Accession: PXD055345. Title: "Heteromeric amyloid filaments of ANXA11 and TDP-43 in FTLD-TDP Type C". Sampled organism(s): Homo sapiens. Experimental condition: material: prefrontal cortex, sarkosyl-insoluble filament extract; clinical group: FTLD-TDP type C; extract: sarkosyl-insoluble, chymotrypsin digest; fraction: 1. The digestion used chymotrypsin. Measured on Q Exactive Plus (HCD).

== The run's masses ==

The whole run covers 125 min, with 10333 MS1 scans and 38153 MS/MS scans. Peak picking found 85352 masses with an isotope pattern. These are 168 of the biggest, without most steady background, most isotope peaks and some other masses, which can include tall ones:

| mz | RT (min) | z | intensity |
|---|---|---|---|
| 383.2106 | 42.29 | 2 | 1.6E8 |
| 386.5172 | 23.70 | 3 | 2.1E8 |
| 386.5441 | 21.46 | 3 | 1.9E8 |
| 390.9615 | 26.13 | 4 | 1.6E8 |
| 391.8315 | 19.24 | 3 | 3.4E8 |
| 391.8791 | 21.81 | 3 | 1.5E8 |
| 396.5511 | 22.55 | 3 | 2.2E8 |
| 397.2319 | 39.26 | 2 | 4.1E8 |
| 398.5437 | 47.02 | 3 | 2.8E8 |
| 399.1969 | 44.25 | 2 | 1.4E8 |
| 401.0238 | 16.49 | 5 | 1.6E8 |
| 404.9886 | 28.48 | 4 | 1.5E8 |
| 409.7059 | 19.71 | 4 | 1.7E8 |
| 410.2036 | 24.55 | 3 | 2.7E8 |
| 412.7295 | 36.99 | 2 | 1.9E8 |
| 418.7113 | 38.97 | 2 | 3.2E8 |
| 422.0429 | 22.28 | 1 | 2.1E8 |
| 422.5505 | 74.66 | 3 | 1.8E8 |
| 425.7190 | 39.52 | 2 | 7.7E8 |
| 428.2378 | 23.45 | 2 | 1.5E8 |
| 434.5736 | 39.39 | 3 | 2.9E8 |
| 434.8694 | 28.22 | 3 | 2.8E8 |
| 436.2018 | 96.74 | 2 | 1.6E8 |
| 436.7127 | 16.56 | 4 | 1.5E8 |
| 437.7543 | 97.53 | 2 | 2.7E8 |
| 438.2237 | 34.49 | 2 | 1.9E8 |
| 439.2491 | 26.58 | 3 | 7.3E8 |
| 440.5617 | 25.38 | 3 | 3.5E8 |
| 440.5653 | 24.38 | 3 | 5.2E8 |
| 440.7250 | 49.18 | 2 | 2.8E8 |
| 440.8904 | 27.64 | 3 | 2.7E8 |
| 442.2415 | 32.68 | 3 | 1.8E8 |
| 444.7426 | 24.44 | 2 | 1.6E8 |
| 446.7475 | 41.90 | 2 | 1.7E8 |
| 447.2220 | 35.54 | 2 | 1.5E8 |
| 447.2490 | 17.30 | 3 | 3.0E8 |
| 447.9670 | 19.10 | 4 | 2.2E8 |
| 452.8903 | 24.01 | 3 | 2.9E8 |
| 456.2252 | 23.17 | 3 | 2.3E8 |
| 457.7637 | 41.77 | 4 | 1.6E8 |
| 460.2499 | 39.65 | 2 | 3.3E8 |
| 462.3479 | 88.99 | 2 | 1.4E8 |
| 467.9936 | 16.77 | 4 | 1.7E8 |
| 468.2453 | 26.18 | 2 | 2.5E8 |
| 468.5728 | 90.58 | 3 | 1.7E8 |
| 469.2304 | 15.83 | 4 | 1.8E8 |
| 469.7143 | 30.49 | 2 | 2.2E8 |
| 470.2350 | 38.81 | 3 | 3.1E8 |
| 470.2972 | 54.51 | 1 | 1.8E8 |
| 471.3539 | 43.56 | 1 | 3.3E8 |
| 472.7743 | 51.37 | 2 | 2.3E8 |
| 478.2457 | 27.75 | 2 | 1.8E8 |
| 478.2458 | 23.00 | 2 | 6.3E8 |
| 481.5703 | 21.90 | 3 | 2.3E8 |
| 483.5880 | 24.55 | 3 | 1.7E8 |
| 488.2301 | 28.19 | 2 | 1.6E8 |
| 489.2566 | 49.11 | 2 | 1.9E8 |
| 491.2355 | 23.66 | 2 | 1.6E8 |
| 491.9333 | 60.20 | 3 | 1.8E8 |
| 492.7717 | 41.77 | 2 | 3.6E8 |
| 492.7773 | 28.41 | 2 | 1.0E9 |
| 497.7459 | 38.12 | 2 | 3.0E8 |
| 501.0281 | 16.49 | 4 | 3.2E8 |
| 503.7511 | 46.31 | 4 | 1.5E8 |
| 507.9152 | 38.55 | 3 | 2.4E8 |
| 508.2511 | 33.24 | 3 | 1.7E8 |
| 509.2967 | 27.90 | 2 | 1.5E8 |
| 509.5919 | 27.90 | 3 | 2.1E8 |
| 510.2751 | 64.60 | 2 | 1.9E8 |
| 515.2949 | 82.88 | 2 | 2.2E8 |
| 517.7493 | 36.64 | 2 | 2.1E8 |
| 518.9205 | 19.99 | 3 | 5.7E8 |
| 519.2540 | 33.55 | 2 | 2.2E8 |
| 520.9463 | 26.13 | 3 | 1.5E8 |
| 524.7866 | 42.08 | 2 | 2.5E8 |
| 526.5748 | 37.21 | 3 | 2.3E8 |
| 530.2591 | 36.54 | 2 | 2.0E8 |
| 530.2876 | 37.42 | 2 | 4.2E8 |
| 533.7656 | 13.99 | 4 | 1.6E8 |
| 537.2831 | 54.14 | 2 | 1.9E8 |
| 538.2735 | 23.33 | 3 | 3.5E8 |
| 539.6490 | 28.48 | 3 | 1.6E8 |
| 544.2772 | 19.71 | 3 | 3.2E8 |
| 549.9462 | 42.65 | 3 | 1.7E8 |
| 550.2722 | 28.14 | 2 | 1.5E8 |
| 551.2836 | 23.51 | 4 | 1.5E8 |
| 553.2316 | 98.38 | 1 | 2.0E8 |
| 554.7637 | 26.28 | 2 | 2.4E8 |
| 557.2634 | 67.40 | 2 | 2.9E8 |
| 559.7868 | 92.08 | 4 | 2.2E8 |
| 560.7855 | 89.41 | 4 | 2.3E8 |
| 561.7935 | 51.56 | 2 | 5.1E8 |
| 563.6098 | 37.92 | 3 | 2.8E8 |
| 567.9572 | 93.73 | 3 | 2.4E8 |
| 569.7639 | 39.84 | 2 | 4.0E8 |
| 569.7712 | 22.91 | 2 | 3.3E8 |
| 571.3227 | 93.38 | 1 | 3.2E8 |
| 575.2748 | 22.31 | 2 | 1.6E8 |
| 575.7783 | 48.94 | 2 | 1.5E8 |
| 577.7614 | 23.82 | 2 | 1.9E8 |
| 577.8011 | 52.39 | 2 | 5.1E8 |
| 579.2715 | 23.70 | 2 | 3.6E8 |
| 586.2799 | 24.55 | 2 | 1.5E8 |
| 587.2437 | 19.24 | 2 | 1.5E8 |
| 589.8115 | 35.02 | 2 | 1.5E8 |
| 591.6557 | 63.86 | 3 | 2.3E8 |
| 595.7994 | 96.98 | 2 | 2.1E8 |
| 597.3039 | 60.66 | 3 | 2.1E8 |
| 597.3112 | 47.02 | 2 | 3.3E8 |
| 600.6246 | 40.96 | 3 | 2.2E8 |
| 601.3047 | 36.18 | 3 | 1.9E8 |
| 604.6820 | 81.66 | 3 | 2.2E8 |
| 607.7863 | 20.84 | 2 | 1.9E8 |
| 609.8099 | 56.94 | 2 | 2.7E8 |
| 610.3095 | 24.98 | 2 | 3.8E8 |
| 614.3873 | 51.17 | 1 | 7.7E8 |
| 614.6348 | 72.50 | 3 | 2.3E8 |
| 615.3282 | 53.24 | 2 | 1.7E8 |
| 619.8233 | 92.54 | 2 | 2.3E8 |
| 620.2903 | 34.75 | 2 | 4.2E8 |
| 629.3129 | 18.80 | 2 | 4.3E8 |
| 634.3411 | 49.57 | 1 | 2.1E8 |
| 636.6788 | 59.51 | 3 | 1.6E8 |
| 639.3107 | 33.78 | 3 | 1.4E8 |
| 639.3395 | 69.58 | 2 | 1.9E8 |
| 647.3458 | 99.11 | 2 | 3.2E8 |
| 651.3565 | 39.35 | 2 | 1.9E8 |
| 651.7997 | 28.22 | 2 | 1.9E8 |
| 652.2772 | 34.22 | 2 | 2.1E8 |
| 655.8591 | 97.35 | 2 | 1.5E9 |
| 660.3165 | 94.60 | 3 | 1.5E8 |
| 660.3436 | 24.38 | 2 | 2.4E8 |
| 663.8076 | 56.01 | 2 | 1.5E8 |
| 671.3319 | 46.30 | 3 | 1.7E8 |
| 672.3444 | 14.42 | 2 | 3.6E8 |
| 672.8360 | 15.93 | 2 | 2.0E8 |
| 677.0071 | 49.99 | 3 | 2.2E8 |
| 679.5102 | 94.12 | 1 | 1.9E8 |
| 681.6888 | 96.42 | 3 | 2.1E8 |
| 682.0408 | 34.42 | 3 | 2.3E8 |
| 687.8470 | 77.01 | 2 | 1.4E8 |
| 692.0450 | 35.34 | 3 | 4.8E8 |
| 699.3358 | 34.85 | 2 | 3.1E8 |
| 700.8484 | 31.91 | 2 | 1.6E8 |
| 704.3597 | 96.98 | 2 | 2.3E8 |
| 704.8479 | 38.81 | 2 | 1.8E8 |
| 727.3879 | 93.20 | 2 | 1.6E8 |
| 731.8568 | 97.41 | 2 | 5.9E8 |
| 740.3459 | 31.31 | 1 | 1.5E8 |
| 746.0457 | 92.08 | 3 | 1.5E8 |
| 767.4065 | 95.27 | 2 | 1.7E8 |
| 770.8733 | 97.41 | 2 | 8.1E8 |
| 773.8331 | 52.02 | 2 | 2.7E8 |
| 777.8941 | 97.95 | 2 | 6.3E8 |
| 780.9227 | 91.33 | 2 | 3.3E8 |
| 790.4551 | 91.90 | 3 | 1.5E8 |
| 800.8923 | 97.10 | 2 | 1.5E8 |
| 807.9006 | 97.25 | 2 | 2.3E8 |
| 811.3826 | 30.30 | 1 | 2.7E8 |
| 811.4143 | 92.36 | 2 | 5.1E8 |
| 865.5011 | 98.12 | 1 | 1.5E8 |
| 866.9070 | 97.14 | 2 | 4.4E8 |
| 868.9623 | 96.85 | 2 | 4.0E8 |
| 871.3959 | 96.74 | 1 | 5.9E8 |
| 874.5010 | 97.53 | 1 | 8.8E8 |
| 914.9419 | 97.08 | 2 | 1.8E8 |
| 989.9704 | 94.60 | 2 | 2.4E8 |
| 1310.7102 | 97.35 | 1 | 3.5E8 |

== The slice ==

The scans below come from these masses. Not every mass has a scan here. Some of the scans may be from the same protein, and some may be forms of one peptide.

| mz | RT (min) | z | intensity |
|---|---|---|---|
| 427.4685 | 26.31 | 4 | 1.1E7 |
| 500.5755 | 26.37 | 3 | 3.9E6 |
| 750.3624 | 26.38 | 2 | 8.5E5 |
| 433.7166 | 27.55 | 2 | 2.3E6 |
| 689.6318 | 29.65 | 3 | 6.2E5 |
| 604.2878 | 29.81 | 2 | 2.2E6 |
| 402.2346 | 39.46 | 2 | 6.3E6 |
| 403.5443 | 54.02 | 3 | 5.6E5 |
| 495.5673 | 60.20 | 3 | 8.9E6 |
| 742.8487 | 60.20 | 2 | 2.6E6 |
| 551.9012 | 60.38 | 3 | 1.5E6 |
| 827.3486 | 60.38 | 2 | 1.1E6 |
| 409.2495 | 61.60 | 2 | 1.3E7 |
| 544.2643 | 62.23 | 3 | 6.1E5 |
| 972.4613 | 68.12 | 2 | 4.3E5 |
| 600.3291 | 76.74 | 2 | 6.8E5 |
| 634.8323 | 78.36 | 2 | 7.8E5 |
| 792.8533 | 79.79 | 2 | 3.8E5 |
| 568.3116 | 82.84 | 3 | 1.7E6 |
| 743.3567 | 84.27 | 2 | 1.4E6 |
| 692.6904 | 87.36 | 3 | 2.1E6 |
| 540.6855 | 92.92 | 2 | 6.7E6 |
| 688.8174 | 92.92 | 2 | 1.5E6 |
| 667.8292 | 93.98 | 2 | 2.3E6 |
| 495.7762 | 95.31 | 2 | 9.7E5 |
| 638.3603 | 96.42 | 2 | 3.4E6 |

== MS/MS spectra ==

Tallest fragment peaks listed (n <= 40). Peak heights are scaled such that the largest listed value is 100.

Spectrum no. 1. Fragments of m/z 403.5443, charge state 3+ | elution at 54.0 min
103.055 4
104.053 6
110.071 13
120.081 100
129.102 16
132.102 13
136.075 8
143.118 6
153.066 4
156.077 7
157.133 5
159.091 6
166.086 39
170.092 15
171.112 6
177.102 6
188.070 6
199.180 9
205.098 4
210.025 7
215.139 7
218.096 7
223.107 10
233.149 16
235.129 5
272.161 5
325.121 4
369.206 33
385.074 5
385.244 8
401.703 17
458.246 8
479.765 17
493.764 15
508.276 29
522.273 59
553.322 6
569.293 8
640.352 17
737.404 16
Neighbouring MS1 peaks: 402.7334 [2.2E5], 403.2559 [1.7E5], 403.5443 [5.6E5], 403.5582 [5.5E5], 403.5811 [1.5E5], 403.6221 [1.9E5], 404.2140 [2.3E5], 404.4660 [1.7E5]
Putative peptide: AGREMTRLAGF, almost certain, 99%
Labelled peaks: F immonium (120.08) | b10++ (522.27) | y1+ (166.09) | b7++ (401.70) | b9++ (493.76) | y2+ (223.11) | y10++ (569.29) | b8++ (458.25) | M immonium (104.05) | y2-H2O+ (205.10)

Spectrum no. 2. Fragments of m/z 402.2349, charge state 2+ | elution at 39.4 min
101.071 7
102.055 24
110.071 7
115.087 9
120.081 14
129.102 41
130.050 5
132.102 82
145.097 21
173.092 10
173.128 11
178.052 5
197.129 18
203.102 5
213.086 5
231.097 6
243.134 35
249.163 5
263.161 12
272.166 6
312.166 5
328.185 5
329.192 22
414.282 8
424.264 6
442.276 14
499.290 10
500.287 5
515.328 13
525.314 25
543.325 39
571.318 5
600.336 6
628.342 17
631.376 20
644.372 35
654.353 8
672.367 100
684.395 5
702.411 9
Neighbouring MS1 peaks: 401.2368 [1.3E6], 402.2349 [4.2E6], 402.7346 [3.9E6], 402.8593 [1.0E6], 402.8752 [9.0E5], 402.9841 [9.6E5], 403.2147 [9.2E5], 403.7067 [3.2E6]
Putative peptide: TARITEL, almost certain, 99%
Labelled peaks: b6+ (672.37) | y1+ (132.10) | b5+ (543.33) | y2-H2O+ (243.13) | a6+ (644.37) | b5-H2O+ (525.31) | E immonium (102.06) | b3+ (329.19) | a2+ (145.10) | y5+ (631.38) | b4+ (442.28) | a5+ (515.33) | b5-H2O++ (263.16) | b2+ (173.09) | y6+ (702.41) | a4+ (414.28) | b6-H2O+ (654.35) | internal TE (231.10) | b5++ (272.17) | b4-H2O+ (424.26) | internal TE-H2O (213.09) | b3-NH3+ (312.17) | internal TE-CO (203.10)

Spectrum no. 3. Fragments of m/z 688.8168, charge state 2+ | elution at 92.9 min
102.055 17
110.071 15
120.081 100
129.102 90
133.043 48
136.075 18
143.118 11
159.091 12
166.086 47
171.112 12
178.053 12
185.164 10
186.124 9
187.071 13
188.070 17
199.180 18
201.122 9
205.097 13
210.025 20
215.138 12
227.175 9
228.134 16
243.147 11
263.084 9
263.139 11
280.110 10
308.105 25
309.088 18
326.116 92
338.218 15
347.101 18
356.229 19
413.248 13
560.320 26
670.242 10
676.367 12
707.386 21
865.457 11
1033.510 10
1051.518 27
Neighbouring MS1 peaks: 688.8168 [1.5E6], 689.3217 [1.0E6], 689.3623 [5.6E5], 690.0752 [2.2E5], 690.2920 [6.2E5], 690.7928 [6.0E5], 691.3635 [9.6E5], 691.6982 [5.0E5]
Putative peptide: GGKLGFFGTGEC(+57.02)F, almost certain, 99%
Labelled peaks: F immonium (120.08) | y2+ (326.12) | C(cam) immonium (133.04) | y1+ (166.09) | b11+ (1051.52) | b6+ (560.32) | y2-H2O+ (308.11) | b7+ (707.39) | b4+ (356.23) | internal GEC(+57.02) (347.10) | E immonium (102.06) | b4-H2O+ (338.22) | b5+ (413.25) | internal GF (205.10) | internal GE (187.07) | internal LG (171.11) | internal LG-CO (143.12) | b3+ (243.15) | b9+ (865.46) | b11-H2O+ (1033.51) | y6+ (670.24) | internal GK (186.12)

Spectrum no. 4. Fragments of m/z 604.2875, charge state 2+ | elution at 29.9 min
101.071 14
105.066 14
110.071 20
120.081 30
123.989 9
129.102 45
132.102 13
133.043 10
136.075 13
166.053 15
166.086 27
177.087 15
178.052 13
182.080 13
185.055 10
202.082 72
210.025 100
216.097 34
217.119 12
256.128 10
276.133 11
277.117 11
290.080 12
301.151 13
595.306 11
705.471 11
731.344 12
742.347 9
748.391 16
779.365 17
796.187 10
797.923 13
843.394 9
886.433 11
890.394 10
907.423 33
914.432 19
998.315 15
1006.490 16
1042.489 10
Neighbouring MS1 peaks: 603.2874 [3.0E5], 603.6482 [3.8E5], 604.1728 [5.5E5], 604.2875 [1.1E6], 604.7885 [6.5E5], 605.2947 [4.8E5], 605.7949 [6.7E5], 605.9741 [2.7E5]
Putative peptide: SNVQEREAQF, almost certain, 99%
Labelled peaks: b2+ (202.08) | y7+ (907.42) | F immonium (120.08) | y1+ (166.09) | b8+ (914.43) | y6+ (779.37) | y8+ (1006.49) | Q immonium (101.07) | b3+ (301.15) | y2-NH3+ (277.12) | y2-H2O+ (276.13) | a8+ (886.43) | y7-NH3+ (890.39) | b9+ (1042.49) | b2-NH3+ (185.06) | b7+ (843.39)

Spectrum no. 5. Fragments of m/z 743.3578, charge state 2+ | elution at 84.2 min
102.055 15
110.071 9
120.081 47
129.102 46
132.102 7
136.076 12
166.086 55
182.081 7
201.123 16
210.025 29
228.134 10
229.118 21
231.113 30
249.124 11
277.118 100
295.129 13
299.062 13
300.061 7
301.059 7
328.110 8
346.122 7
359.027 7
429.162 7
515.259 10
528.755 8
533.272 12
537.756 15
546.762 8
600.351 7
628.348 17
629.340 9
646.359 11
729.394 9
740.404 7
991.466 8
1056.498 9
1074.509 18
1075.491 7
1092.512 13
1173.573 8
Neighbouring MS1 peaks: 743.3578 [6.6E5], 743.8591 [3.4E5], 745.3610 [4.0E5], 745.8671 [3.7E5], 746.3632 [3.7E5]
Putative peptide: EFKQITEDTVEF, almost certain, 99%
Labelled peaks: b2+ (277.12) | y1+ (166.09) | F immonium (120.08) | internal VE (229.12) | b9-H2O+ (1074.51) | b5-H2O+ (628.35) | internal TV (201.12) | a1+ (102.06) | b9-H2O++ (537.76) | y2+ (295.13) | b9+ (1092.51) | b4+ (533.27) | b5+ (646.36) | a2+ (249.12) | b4-H2O+ (515.26) | b6-H2O+ (729.39) | b8+ (991.47) | b9++ (546.76) | b10-H2O+ (1173.57) | internal TED (346.12) | b9-NH3+ (1075.49)

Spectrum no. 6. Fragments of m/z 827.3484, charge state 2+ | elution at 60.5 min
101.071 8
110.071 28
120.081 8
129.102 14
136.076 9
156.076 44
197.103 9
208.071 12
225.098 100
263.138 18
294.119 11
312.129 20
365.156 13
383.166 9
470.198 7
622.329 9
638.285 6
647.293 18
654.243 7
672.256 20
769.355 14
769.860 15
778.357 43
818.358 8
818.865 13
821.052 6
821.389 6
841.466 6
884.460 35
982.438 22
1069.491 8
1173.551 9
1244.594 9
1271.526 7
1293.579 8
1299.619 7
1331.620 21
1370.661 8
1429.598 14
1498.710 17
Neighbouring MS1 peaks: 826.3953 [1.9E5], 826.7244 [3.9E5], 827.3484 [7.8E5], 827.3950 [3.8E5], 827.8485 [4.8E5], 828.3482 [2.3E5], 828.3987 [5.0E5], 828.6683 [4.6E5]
Putative peptide: SHSASSDPADRLS(+79.97)PF, highly likely, 85%
Labelled peaks: b2+ (225.10) | parent-H3PO4++ (778.36) | y8-H3PO4+ (884.46) | H immonium (110.07) | y8+ (982.44) | y13-H3PO4+ (1331.62) | b3+ (312.13) | b7+ (672.26) | y2+ (263.14) | b13-H3PO4++ (647.29) | y13+ (1429.60) | b4-H2O+ (365.16) | b3-H2O+ (294.12) | a2+ (197.10) | b4+ (383.17) | y11-H3PO4+ (1173.55) | y12-H3PO4+ (1244.59) | b13-H3PO4+ (1293.58) | F immonium (120.08) | b7-H2O+ (654.24) | y11+ (1271.53) | b5+ (470.20)

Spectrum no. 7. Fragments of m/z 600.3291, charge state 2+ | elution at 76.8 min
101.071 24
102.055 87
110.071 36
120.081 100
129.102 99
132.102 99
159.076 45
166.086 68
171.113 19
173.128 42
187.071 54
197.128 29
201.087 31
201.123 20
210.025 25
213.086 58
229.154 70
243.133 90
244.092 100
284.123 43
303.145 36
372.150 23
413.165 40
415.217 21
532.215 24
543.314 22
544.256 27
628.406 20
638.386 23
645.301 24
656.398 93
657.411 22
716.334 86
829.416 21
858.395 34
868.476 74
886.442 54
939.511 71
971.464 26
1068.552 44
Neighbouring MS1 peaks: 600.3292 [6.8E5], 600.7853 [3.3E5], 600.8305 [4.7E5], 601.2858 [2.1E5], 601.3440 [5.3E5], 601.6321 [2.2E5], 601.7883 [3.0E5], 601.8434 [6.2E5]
Putative peptide: KLATELPDAEL, almost certain, 99%
Labelled peaks: y1+ (132.10) | b6+ (656.40) | y2-H2O+ (243.13) | E immonium (102.06) | b8+ (868.48) | b9+ (939.51) | b10+ (1068.55) | internal PDA (284.12) | internal PDAE (413.17) | y5+ (544.26) | b6-H2O+ (638.39) | b5+ (543.31) | internal LATE (415.22) | a6+ (628.41)

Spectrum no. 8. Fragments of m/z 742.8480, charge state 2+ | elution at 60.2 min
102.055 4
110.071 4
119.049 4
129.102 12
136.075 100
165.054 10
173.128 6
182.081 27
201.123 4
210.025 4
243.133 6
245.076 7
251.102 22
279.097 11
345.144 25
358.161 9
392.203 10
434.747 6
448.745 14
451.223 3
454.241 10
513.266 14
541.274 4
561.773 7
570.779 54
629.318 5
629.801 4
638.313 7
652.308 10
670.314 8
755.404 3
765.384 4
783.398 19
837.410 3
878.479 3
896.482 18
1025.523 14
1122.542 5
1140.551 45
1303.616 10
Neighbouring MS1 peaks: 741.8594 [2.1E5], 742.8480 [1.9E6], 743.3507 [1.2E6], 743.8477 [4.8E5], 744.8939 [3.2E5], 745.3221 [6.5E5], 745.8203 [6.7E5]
Putative peptide: KSTHSELLEDYY, almost certain, 99%
Labelled peaks: Y immonium (136.08) | b10++ (570.78) | b10+ (1140.55) | y1+ (182.08) | y2+ (345.14) | internal DY-CO (251.10) | b7+ (783.40) | b8+ (896.48) | b8++ (448.75) | b9+ (1025.52) | b9++ (513.27) | internal DY (279.10) | b4+ (454.24) | b11+ (1303.62) | b11++ (652.31) | b7++ (392.20) | internal LED (358.16) | b6+ (670.31) | internal ED (245.08) | b10-H2O++ (561.77) | internal EL (243.13) | b10-H2O+ (1122.54) | E immonium (102.06) | H immonium (110.07) | b5+ (541.27) | b7-H2O+ (765.38) | a7+ (755.40) | b8-H2O+ (878.48)

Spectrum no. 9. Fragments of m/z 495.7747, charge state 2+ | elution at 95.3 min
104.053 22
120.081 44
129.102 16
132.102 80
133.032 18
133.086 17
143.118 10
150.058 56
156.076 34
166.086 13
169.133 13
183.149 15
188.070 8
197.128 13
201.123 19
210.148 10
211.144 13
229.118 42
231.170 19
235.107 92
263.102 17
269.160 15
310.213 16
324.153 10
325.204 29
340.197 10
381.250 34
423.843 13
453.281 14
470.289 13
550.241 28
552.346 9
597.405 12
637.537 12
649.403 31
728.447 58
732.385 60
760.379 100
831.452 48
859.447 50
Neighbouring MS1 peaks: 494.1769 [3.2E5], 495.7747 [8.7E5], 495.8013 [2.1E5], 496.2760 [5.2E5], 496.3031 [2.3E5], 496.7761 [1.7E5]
Putative peptide: DFMRPIVL, almost certain, 99%
Labelled peaks: b6+ (760.38) | a2+ (235.11) | y1+ (132.10) | a6+ (732.39) | y6+ (728.45) | b7+ (859.45) | a7+ (831.45) | F immonium (120.08) | b4+ (550.24) | M immonium (104.05) | y2+ (231.17) | b2+ (263.10) | internal PIV (310.21) | internal PI-CO (183.15) | internal PI (211.14) | y5+ (597.41) | b5++ (324.15)

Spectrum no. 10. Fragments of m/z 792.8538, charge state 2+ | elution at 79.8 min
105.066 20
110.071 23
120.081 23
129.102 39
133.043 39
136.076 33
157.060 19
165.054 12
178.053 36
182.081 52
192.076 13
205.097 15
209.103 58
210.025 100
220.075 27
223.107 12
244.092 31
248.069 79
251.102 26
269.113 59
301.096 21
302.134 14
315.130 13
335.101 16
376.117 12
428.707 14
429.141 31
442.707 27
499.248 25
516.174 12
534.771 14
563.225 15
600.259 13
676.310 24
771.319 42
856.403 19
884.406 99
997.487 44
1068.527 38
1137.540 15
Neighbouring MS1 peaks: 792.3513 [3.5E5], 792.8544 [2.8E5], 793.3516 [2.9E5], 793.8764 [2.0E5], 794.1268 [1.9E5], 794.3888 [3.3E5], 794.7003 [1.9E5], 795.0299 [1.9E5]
Putative peptide: AHPMYGNILASC(+57.02)SY via the M+1 peak, almost certain, 99%
Labelled peaks: b8+ (884.41) | internal SC(+57.02) (248.07) | y2+ (269.11) | b2+ (209.10) | y1+ (182.08) | b9+ (997.49) | b7+ (771.32) | C(cam) immonium (133.04) | b10+ (1068.53) | Y immonium (136.08) | y3+ (429.14) | internal SC(+57.02)-CO (220.08) | b8++ (442.71) | y2-H2O+ (251.10) | b9++ (499.25) | internal PMYGNI (676.31) | H immonium (110.07) | internal SC(+57.02)S (335.10) | internal PMYGN (563.23) | b11-H2O+ (1137.54) | b10++ (534.77) | b5+ (600.26) | y4+ (516.17)

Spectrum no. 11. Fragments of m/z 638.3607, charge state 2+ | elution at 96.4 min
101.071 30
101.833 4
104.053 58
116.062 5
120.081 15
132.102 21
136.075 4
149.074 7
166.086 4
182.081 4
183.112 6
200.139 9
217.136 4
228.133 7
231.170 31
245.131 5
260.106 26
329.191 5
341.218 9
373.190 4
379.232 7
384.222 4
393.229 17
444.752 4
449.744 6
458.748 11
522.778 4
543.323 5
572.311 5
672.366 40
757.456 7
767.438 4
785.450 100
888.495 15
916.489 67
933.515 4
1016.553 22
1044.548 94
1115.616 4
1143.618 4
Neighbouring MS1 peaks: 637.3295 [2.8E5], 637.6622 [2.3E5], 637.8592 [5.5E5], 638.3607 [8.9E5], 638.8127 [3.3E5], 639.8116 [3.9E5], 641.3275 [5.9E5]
Putative peptide: TARITELMQVL via the M+1 peak, almost certain, 99%
Labelled peaks: b7+ (785.45) | b9+ (1044.55) | b8+ (916.49) | M immonium (104.05) | b6+ (672.37) | y2+ (231.17) | Q immonium (101.07) | internal MQ (260.11) | a9+ (1016.55) | y1+ (132.10) | b7++ (393.23) | a8+ (888.50) | b8++ (458.75) | internal QV-CO (200.14) | y3-H2O+ (341.22) | a7+ (757.46) | internal QV (228.13) | b8-H2O++ (449.74) | internal LM (245.13) | b5+ (543.32) | b3+ (329.19) | b10++ (572.31) | b10+ (1143.62) | internal LM-CO (217.14) | b7-H2O+ (767.44) | a10+ (1115.62) | b7-H2O++ (384.22) | b9++ (522.78) | internal LMQ (373.19)

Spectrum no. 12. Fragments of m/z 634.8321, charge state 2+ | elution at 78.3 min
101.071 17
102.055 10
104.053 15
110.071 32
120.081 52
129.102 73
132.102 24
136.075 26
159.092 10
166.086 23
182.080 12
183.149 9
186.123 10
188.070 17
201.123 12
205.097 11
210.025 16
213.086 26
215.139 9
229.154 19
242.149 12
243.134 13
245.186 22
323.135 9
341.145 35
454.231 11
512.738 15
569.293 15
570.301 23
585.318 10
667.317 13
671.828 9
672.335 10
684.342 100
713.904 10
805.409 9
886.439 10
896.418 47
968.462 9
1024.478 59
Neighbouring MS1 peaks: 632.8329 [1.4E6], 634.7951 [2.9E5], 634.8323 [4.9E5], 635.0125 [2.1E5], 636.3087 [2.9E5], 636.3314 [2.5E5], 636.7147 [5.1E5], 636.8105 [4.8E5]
Putative peptide: DNRIANPDQLL, almost certain, 99%
Labelled peaks: b6+ (684.34) | b9+ (1024.48) | b8+ (896.42) | internal PDQ (341.15) | y1+ (132.10) | b5+ (570.30) | y2+ (245.19) | Q immonium (101.07) | b9++ (512.74) | b10++ (569.29) | b6-NH3+ (667.32) | internal PDQL (454.23) | y5+ (585.32)

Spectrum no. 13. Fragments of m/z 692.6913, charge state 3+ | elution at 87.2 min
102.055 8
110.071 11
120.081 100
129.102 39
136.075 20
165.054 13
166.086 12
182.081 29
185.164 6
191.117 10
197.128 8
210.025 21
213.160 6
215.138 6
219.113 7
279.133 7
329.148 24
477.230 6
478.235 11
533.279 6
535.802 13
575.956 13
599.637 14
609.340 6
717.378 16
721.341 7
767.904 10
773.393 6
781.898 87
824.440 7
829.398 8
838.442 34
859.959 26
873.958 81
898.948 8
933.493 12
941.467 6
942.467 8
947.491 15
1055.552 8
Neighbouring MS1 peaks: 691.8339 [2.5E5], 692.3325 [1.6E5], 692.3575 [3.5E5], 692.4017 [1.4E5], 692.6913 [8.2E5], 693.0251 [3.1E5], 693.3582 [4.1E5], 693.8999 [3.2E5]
Putative peptide: RYVNSRLITNSEEIAFY via the M+1 peak, highly likely, 90%
Labelled peaks: F immonium (120.08) | b13++ (781.90) | b15++ (873.96) | b14++ (838.44) | y1+ (182.08) | y2+ (329.15) | Y immonium (136.08) | b12++ (717.38) | b16++ (947.49) | internal AF-CO (191.12) | E immonium (102.06) | internal IT-H2O (197.13) | internal AF (219.11) | b10++ (609.34) | b4+ (533.28) | internal IT (215.14)

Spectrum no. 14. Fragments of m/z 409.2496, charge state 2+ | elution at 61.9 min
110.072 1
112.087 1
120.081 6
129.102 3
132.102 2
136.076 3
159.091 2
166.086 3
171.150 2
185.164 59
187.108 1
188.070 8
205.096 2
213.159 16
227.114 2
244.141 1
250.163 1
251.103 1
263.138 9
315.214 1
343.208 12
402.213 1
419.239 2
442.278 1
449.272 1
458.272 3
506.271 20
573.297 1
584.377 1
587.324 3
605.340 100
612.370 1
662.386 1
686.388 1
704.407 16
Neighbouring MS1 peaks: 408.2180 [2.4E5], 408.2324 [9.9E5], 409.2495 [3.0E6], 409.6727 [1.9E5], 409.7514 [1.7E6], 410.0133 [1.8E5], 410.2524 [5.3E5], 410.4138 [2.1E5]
Putative peptide: LVVSRPF, almost certain, 98%
Labelled peaks: y5+ (605.34) | a2+ (185.16) | y4+ (506.27) | b2+ (213.16) | y6+ (704.41) | internal VSR (343.21) | y2+ (263.14) | F immonium (120.08) | y1+ (166.09) | y5-H2O+ (587.32) | y3+ (419.24) | y3-NH3+ (402.21) | internal SR (244.14) | R-NH3 immonium (112.09) | internal VS (187.11) | internal VVSR (442.28)

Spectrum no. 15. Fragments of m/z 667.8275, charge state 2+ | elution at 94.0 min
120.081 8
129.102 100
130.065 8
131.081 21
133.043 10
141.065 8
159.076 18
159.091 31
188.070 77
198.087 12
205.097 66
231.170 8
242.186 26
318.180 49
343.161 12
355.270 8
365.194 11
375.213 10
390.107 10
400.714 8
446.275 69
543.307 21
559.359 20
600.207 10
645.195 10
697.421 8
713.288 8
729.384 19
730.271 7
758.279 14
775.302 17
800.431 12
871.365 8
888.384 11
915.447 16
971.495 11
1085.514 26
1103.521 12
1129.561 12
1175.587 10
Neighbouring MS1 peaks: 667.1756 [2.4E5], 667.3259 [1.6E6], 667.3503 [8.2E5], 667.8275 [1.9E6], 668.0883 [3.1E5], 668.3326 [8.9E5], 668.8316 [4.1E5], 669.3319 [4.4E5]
Putative peptide: ASGGC(+57.02)DNLIKLW via the M+1 peak, highly likely, 90%
Labelled peaks: y3+ (446.28) | y1+ (205.10) | y2+ (318.18) | W immonium (159.09) | internal IK (242.19) | a2+ (131.08) | y4+ (559.36) | b2+ (159.08) | b8+ (775.30) | b8-NH3+ (758.28) | b11+ (1129.56) | b3-H2O+ (198.09) | internal DNL (343.16) | b9+ (888.38) | C(cam) immonium (133.04) | y10+ (1175.59) | b7-NH3+ (645.20) | internal C(+57.02)DN (390.11) | b9-NH3+ (871.37) | b2-H2O+ (141.07) | internal LIK (355.27)

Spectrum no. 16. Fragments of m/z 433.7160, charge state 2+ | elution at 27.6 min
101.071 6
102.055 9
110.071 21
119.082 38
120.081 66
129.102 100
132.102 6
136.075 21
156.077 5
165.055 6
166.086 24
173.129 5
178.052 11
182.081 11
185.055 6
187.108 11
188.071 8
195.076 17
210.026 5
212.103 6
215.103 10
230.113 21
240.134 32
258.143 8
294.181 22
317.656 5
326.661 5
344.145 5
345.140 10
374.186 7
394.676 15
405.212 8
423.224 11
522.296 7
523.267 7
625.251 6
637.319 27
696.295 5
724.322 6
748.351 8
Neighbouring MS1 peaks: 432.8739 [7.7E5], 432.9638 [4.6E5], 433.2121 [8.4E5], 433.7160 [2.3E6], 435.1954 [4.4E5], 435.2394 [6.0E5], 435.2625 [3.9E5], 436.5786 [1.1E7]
Putative peptide: TQDVEKF, almost certain, 99%
Labelled peaks: F immonium (120.08) | y5+ (637.32) | y1+ (166.09) | y2+ (294.18) | b2+ (230.11) | y3+ (423.22) | b3+ (345.14) | E immonium (102.06) | y6-NH3+ (748.35) | y3-H2O+ (405.21) | y4+ (522.30) | y6-H2O++ (374.19) | Q immonium (101.07) | b2-H2O+ (212.10) | internal DVE (344.15)

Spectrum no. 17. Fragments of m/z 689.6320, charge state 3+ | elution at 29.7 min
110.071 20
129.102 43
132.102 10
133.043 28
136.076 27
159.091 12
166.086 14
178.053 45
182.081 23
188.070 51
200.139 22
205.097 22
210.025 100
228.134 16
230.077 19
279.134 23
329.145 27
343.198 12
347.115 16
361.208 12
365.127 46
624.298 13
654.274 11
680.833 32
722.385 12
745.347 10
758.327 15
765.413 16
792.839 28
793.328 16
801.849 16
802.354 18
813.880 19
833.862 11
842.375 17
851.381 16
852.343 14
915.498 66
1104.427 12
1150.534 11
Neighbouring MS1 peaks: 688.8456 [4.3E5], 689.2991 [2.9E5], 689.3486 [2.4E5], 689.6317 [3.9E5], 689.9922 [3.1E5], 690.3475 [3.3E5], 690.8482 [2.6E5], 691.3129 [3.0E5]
Putative peptide: EKSHEHAGHDSSVNSVC(+57.02)W via the M+1 peak, highly likely, 90%
Labelled peaks: y2+ (365.13) | C(cam) immonium (133.04) | y14++ (792.84) | y1+ (205.10) | H immonium (110.07) | b7-NH3+ (802.35) | b16-H2O++ (842.38) | b15++ (801.85) | y2-H2O+ (347.12) | b15-NH3++ (793.33) | y7+ (851.38) | b14++ (758.33) | y15-H2O++ (852.34) | W immonium (159.09)

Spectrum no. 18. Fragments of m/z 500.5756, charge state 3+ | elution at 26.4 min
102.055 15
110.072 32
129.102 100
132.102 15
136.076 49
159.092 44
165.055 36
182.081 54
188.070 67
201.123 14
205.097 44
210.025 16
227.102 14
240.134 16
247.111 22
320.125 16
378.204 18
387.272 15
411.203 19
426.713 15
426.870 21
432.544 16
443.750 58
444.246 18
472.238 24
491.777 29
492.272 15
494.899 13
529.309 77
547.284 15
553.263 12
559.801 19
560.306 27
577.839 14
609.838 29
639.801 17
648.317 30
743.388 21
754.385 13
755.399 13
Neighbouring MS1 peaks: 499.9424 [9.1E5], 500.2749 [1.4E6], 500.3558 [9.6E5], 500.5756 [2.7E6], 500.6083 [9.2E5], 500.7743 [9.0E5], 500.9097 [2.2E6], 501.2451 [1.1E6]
Putative peptide: KEEQKLEAHSDW, highly likely, 90%
Labelled peaks: W immonium (159.09) | y1+ (205.10) | H immonium (110.07) | b11++ (648.32) | b11-NH3++ (639.80) | b2-H2O+ (240.13) | y2+ (320.13) | b9++ (547.28) | E immonium (102.06) | parent-NH3+++ (494.90)

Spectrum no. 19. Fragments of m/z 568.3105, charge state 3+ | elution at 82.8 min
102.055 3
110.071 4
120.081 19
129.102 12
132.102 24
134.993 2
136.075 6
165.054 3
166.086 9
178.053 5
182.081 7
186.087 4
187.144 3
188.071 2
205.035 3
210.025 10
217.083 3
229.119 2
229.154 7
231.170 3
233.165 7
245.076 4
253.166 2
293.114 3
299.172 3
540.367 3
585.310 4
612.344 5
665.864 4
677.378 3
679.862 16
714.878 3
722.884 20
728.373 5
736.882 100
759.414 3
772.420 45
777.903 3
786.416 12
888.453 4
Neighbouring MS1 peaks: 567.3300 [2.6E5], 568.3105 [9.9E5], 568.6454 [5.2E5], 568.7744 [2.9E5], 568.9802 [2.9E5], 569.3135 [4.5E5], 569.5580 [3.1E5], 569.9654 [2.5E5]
Putative peptide: IRDLNFEVRSGANVL, highly likely, 90%
Labelled peaks: b13++ (736.88) | y1+ (132.10) | F immonium (120.08) | b12++ (679.86) | b14++ (786.42) | b5+ (612.34) | b13-NH3++ (728.37) | b7+ (888.45) | internal AN (186.09) | E immonium (102.06) | y2+ (231.17) | b14-NH3++ (777.90) | b6+ (759.41) | internal DL (229.12) | b2-NH3+ (253.17)

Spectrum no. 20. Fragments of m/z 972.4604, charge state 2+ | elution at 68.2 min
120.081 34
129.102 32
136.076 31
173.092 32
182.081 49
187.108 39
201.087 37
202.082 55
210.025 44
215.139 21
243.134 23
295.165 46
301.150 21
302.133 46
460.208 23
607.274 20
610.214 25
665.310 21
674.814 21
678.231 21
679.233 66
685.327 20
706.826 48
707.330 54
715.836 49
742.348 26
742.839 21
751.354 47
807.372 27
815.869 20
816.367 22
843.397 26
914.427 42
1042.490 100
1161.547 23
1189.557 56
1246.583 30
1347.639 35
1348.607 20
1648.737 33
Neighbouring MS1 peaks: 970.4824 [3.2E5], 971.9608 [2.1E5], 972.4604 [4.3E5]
Putative peptide: SNVQEREAQFGTTAEIY via the M+1 peak, almost certain, 99%
Labelled peaks: b9+ (1042.49) | b10+ (1189.56) | b2+ (202.08) | y1+ (182.08) | b13-H2O++ (715.84) | b14-H2O++ (751.35) | y2+ (295.17) | internal TAE (302.13) | b8+ (914.43) | internal EA (201.09) | b12+ (1347.64) | F immonium (120.08) | b15+ (1648.74) | internal TA (173.09) | Y immonium (136.08) | b11+ (1246.58) | b7+ (843.40) | internal EI (243.13) | b15-NH3++ (816.37) | b12-H2O++ (665.31) | b3+ (301.15) | internal EI-CO (215.14) | b15-H2O++ (815.87)

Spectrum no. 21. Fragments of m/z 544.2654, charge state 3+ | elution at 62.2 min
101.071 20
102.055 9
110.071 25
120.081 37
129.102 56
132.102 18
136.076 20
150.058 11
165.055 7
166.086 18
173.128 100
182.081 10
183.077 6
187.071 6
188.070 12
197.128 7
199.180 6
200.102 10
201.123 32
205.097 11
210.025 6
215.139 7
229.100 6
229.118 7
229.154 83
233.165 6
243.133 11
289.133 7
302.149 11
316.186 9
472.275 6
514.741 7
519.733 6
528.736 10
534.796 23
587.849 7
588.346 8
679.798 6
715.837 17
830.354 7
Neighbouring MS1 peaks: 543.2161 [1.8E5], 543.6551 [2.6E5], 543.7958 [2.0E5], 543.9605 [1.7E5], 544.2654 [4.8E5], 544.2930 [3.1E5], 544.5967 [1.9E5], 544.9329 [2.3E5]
Putative peptide: TVAQC(+57.02)KIC(+57.02)ASHIGW, about even, 60%
Labelled peaks: a2+ (173.13) | b2+ (201.12) | H immonium (110.07) | Q immonium (101.07) | y12++ (715.84) | y1+ (205.10) | y7+ (830.35)

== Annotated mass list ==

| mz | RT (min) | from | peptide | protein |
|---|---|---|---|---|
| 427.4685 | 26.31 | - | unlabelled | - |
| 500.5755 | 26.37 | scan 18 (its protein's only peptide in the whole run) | KEEQKLEAHSDW | SEC13 (rests on one peptide) |
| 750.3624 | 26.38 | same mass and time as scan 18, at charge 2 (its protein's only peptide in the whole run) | KEEQKLEAHSDW | SEC13 (rests on one peptide) |
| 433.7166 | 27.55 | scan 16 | TQDVEKF | ABCD3 |
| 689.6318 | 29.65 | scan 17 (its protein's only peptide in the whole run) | EKSHEHAGHDSSVNSVC(+57.02)W via the M+1 peak | SEC13 (rests on one peptide) |
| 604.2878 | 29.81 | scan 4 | SNVQEREAQF | CRBN |
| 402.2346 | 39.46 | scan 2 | TARITEL | ABCD3 |
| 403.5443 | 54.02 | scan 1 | AGREMTRLAGF | ABCD3 |
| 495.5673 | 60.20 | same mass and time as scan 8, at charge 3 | KSTHSELLEDYY | ABCD3 |
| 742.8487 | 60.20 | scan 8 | KSTHSELLEDYY | ABCD3 |
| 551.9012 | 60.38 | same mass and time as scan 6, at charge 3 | SHSASSDPADRLS(+79.97)PF | TBC1D24 |
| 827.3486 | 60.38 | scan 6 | SHSASSDPADRLS(+79.97)PF | TBC1D24 |
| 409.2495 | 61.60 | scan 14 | LVVSRPF | ABCD3 |
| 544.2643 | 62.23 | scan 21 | TVAQC(+57.02)KIC(+57.02)ASHIGW (uncertain) | CRBN, if the peptide is right |
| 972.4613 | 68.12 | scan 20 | SNVQEREAQFGTTAEIY via the M+1 peak | CRBN |
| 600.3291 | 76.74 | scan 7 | KLATELPDAEL | CUL5 |
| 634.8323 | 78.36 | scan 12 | DNRIANPDQLL | ABCD3 |
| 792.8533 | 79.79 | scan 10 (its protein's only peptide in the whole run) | AHPMYGNILASC(+57.02)SY via the M+1 peak | SEC13 (rests on one peptide) |
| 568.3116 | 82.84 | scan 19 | IRDLNFEVRSGANVL | ABCD3 |
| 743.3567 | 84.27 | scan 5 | EFKQITEDTVEF | ABCD3 |
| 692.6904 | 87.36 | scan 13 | RYVNSRLITNSEEIAFY via the M+1 peak | ABCD3 |
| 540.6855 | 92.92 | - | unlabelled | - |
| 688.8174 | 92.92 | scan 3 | GGKLGFFGTGEC(+57.02)F | TBC1D24 |
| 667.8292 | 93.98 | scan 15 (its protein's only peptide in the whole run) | ASGGC(+57.02)DNLIKLW via the M+1 peak | SEC13 (rests on one peptide) |
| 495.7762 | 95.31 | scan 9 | DFMRPIVL | CUL5 |
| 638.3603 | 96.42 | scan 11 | TARITELMQVL via the M+1 peak | ABCD3 |

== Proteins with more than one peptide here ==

- Scans 1, 2, 5, 8, 11, 12, 13, 14, 16 and 19: 10 peptides of ATP-binding cassette sub-family D member 3 (ABCD3, P28288). These scans cover residues 179-196, 266-282, 331-337, 347-358, 377-398, 456-470 and 646-657 of its 659 residues.
- Scans 3 and 6: 2 peptides of TBC1 domain family member 24 (TBC1D24, Q9ULP9). These scans cover residues 419-431 and 468-482 of its 559 residues.
- Scans 4 and 20: 2 peptides of Protein cereblon (CRBN, Q96SW2). These scans cover residues 126-142 of its 442 residues. Scan 21 may belong here too.
- Scans 7 and 9: 2 peptides of Cullin-5 (CUL5, Q93034). These scans cover residues 20-27 and 620-630 of its 780 residues.
- Scans 10, 15, 17 and 18: 4 peptides of Protein SEC13 homolog (SEC13, P55735). These scans cover residues 66-79, 94-111, 183-194 and 203-214 of its 322 residues.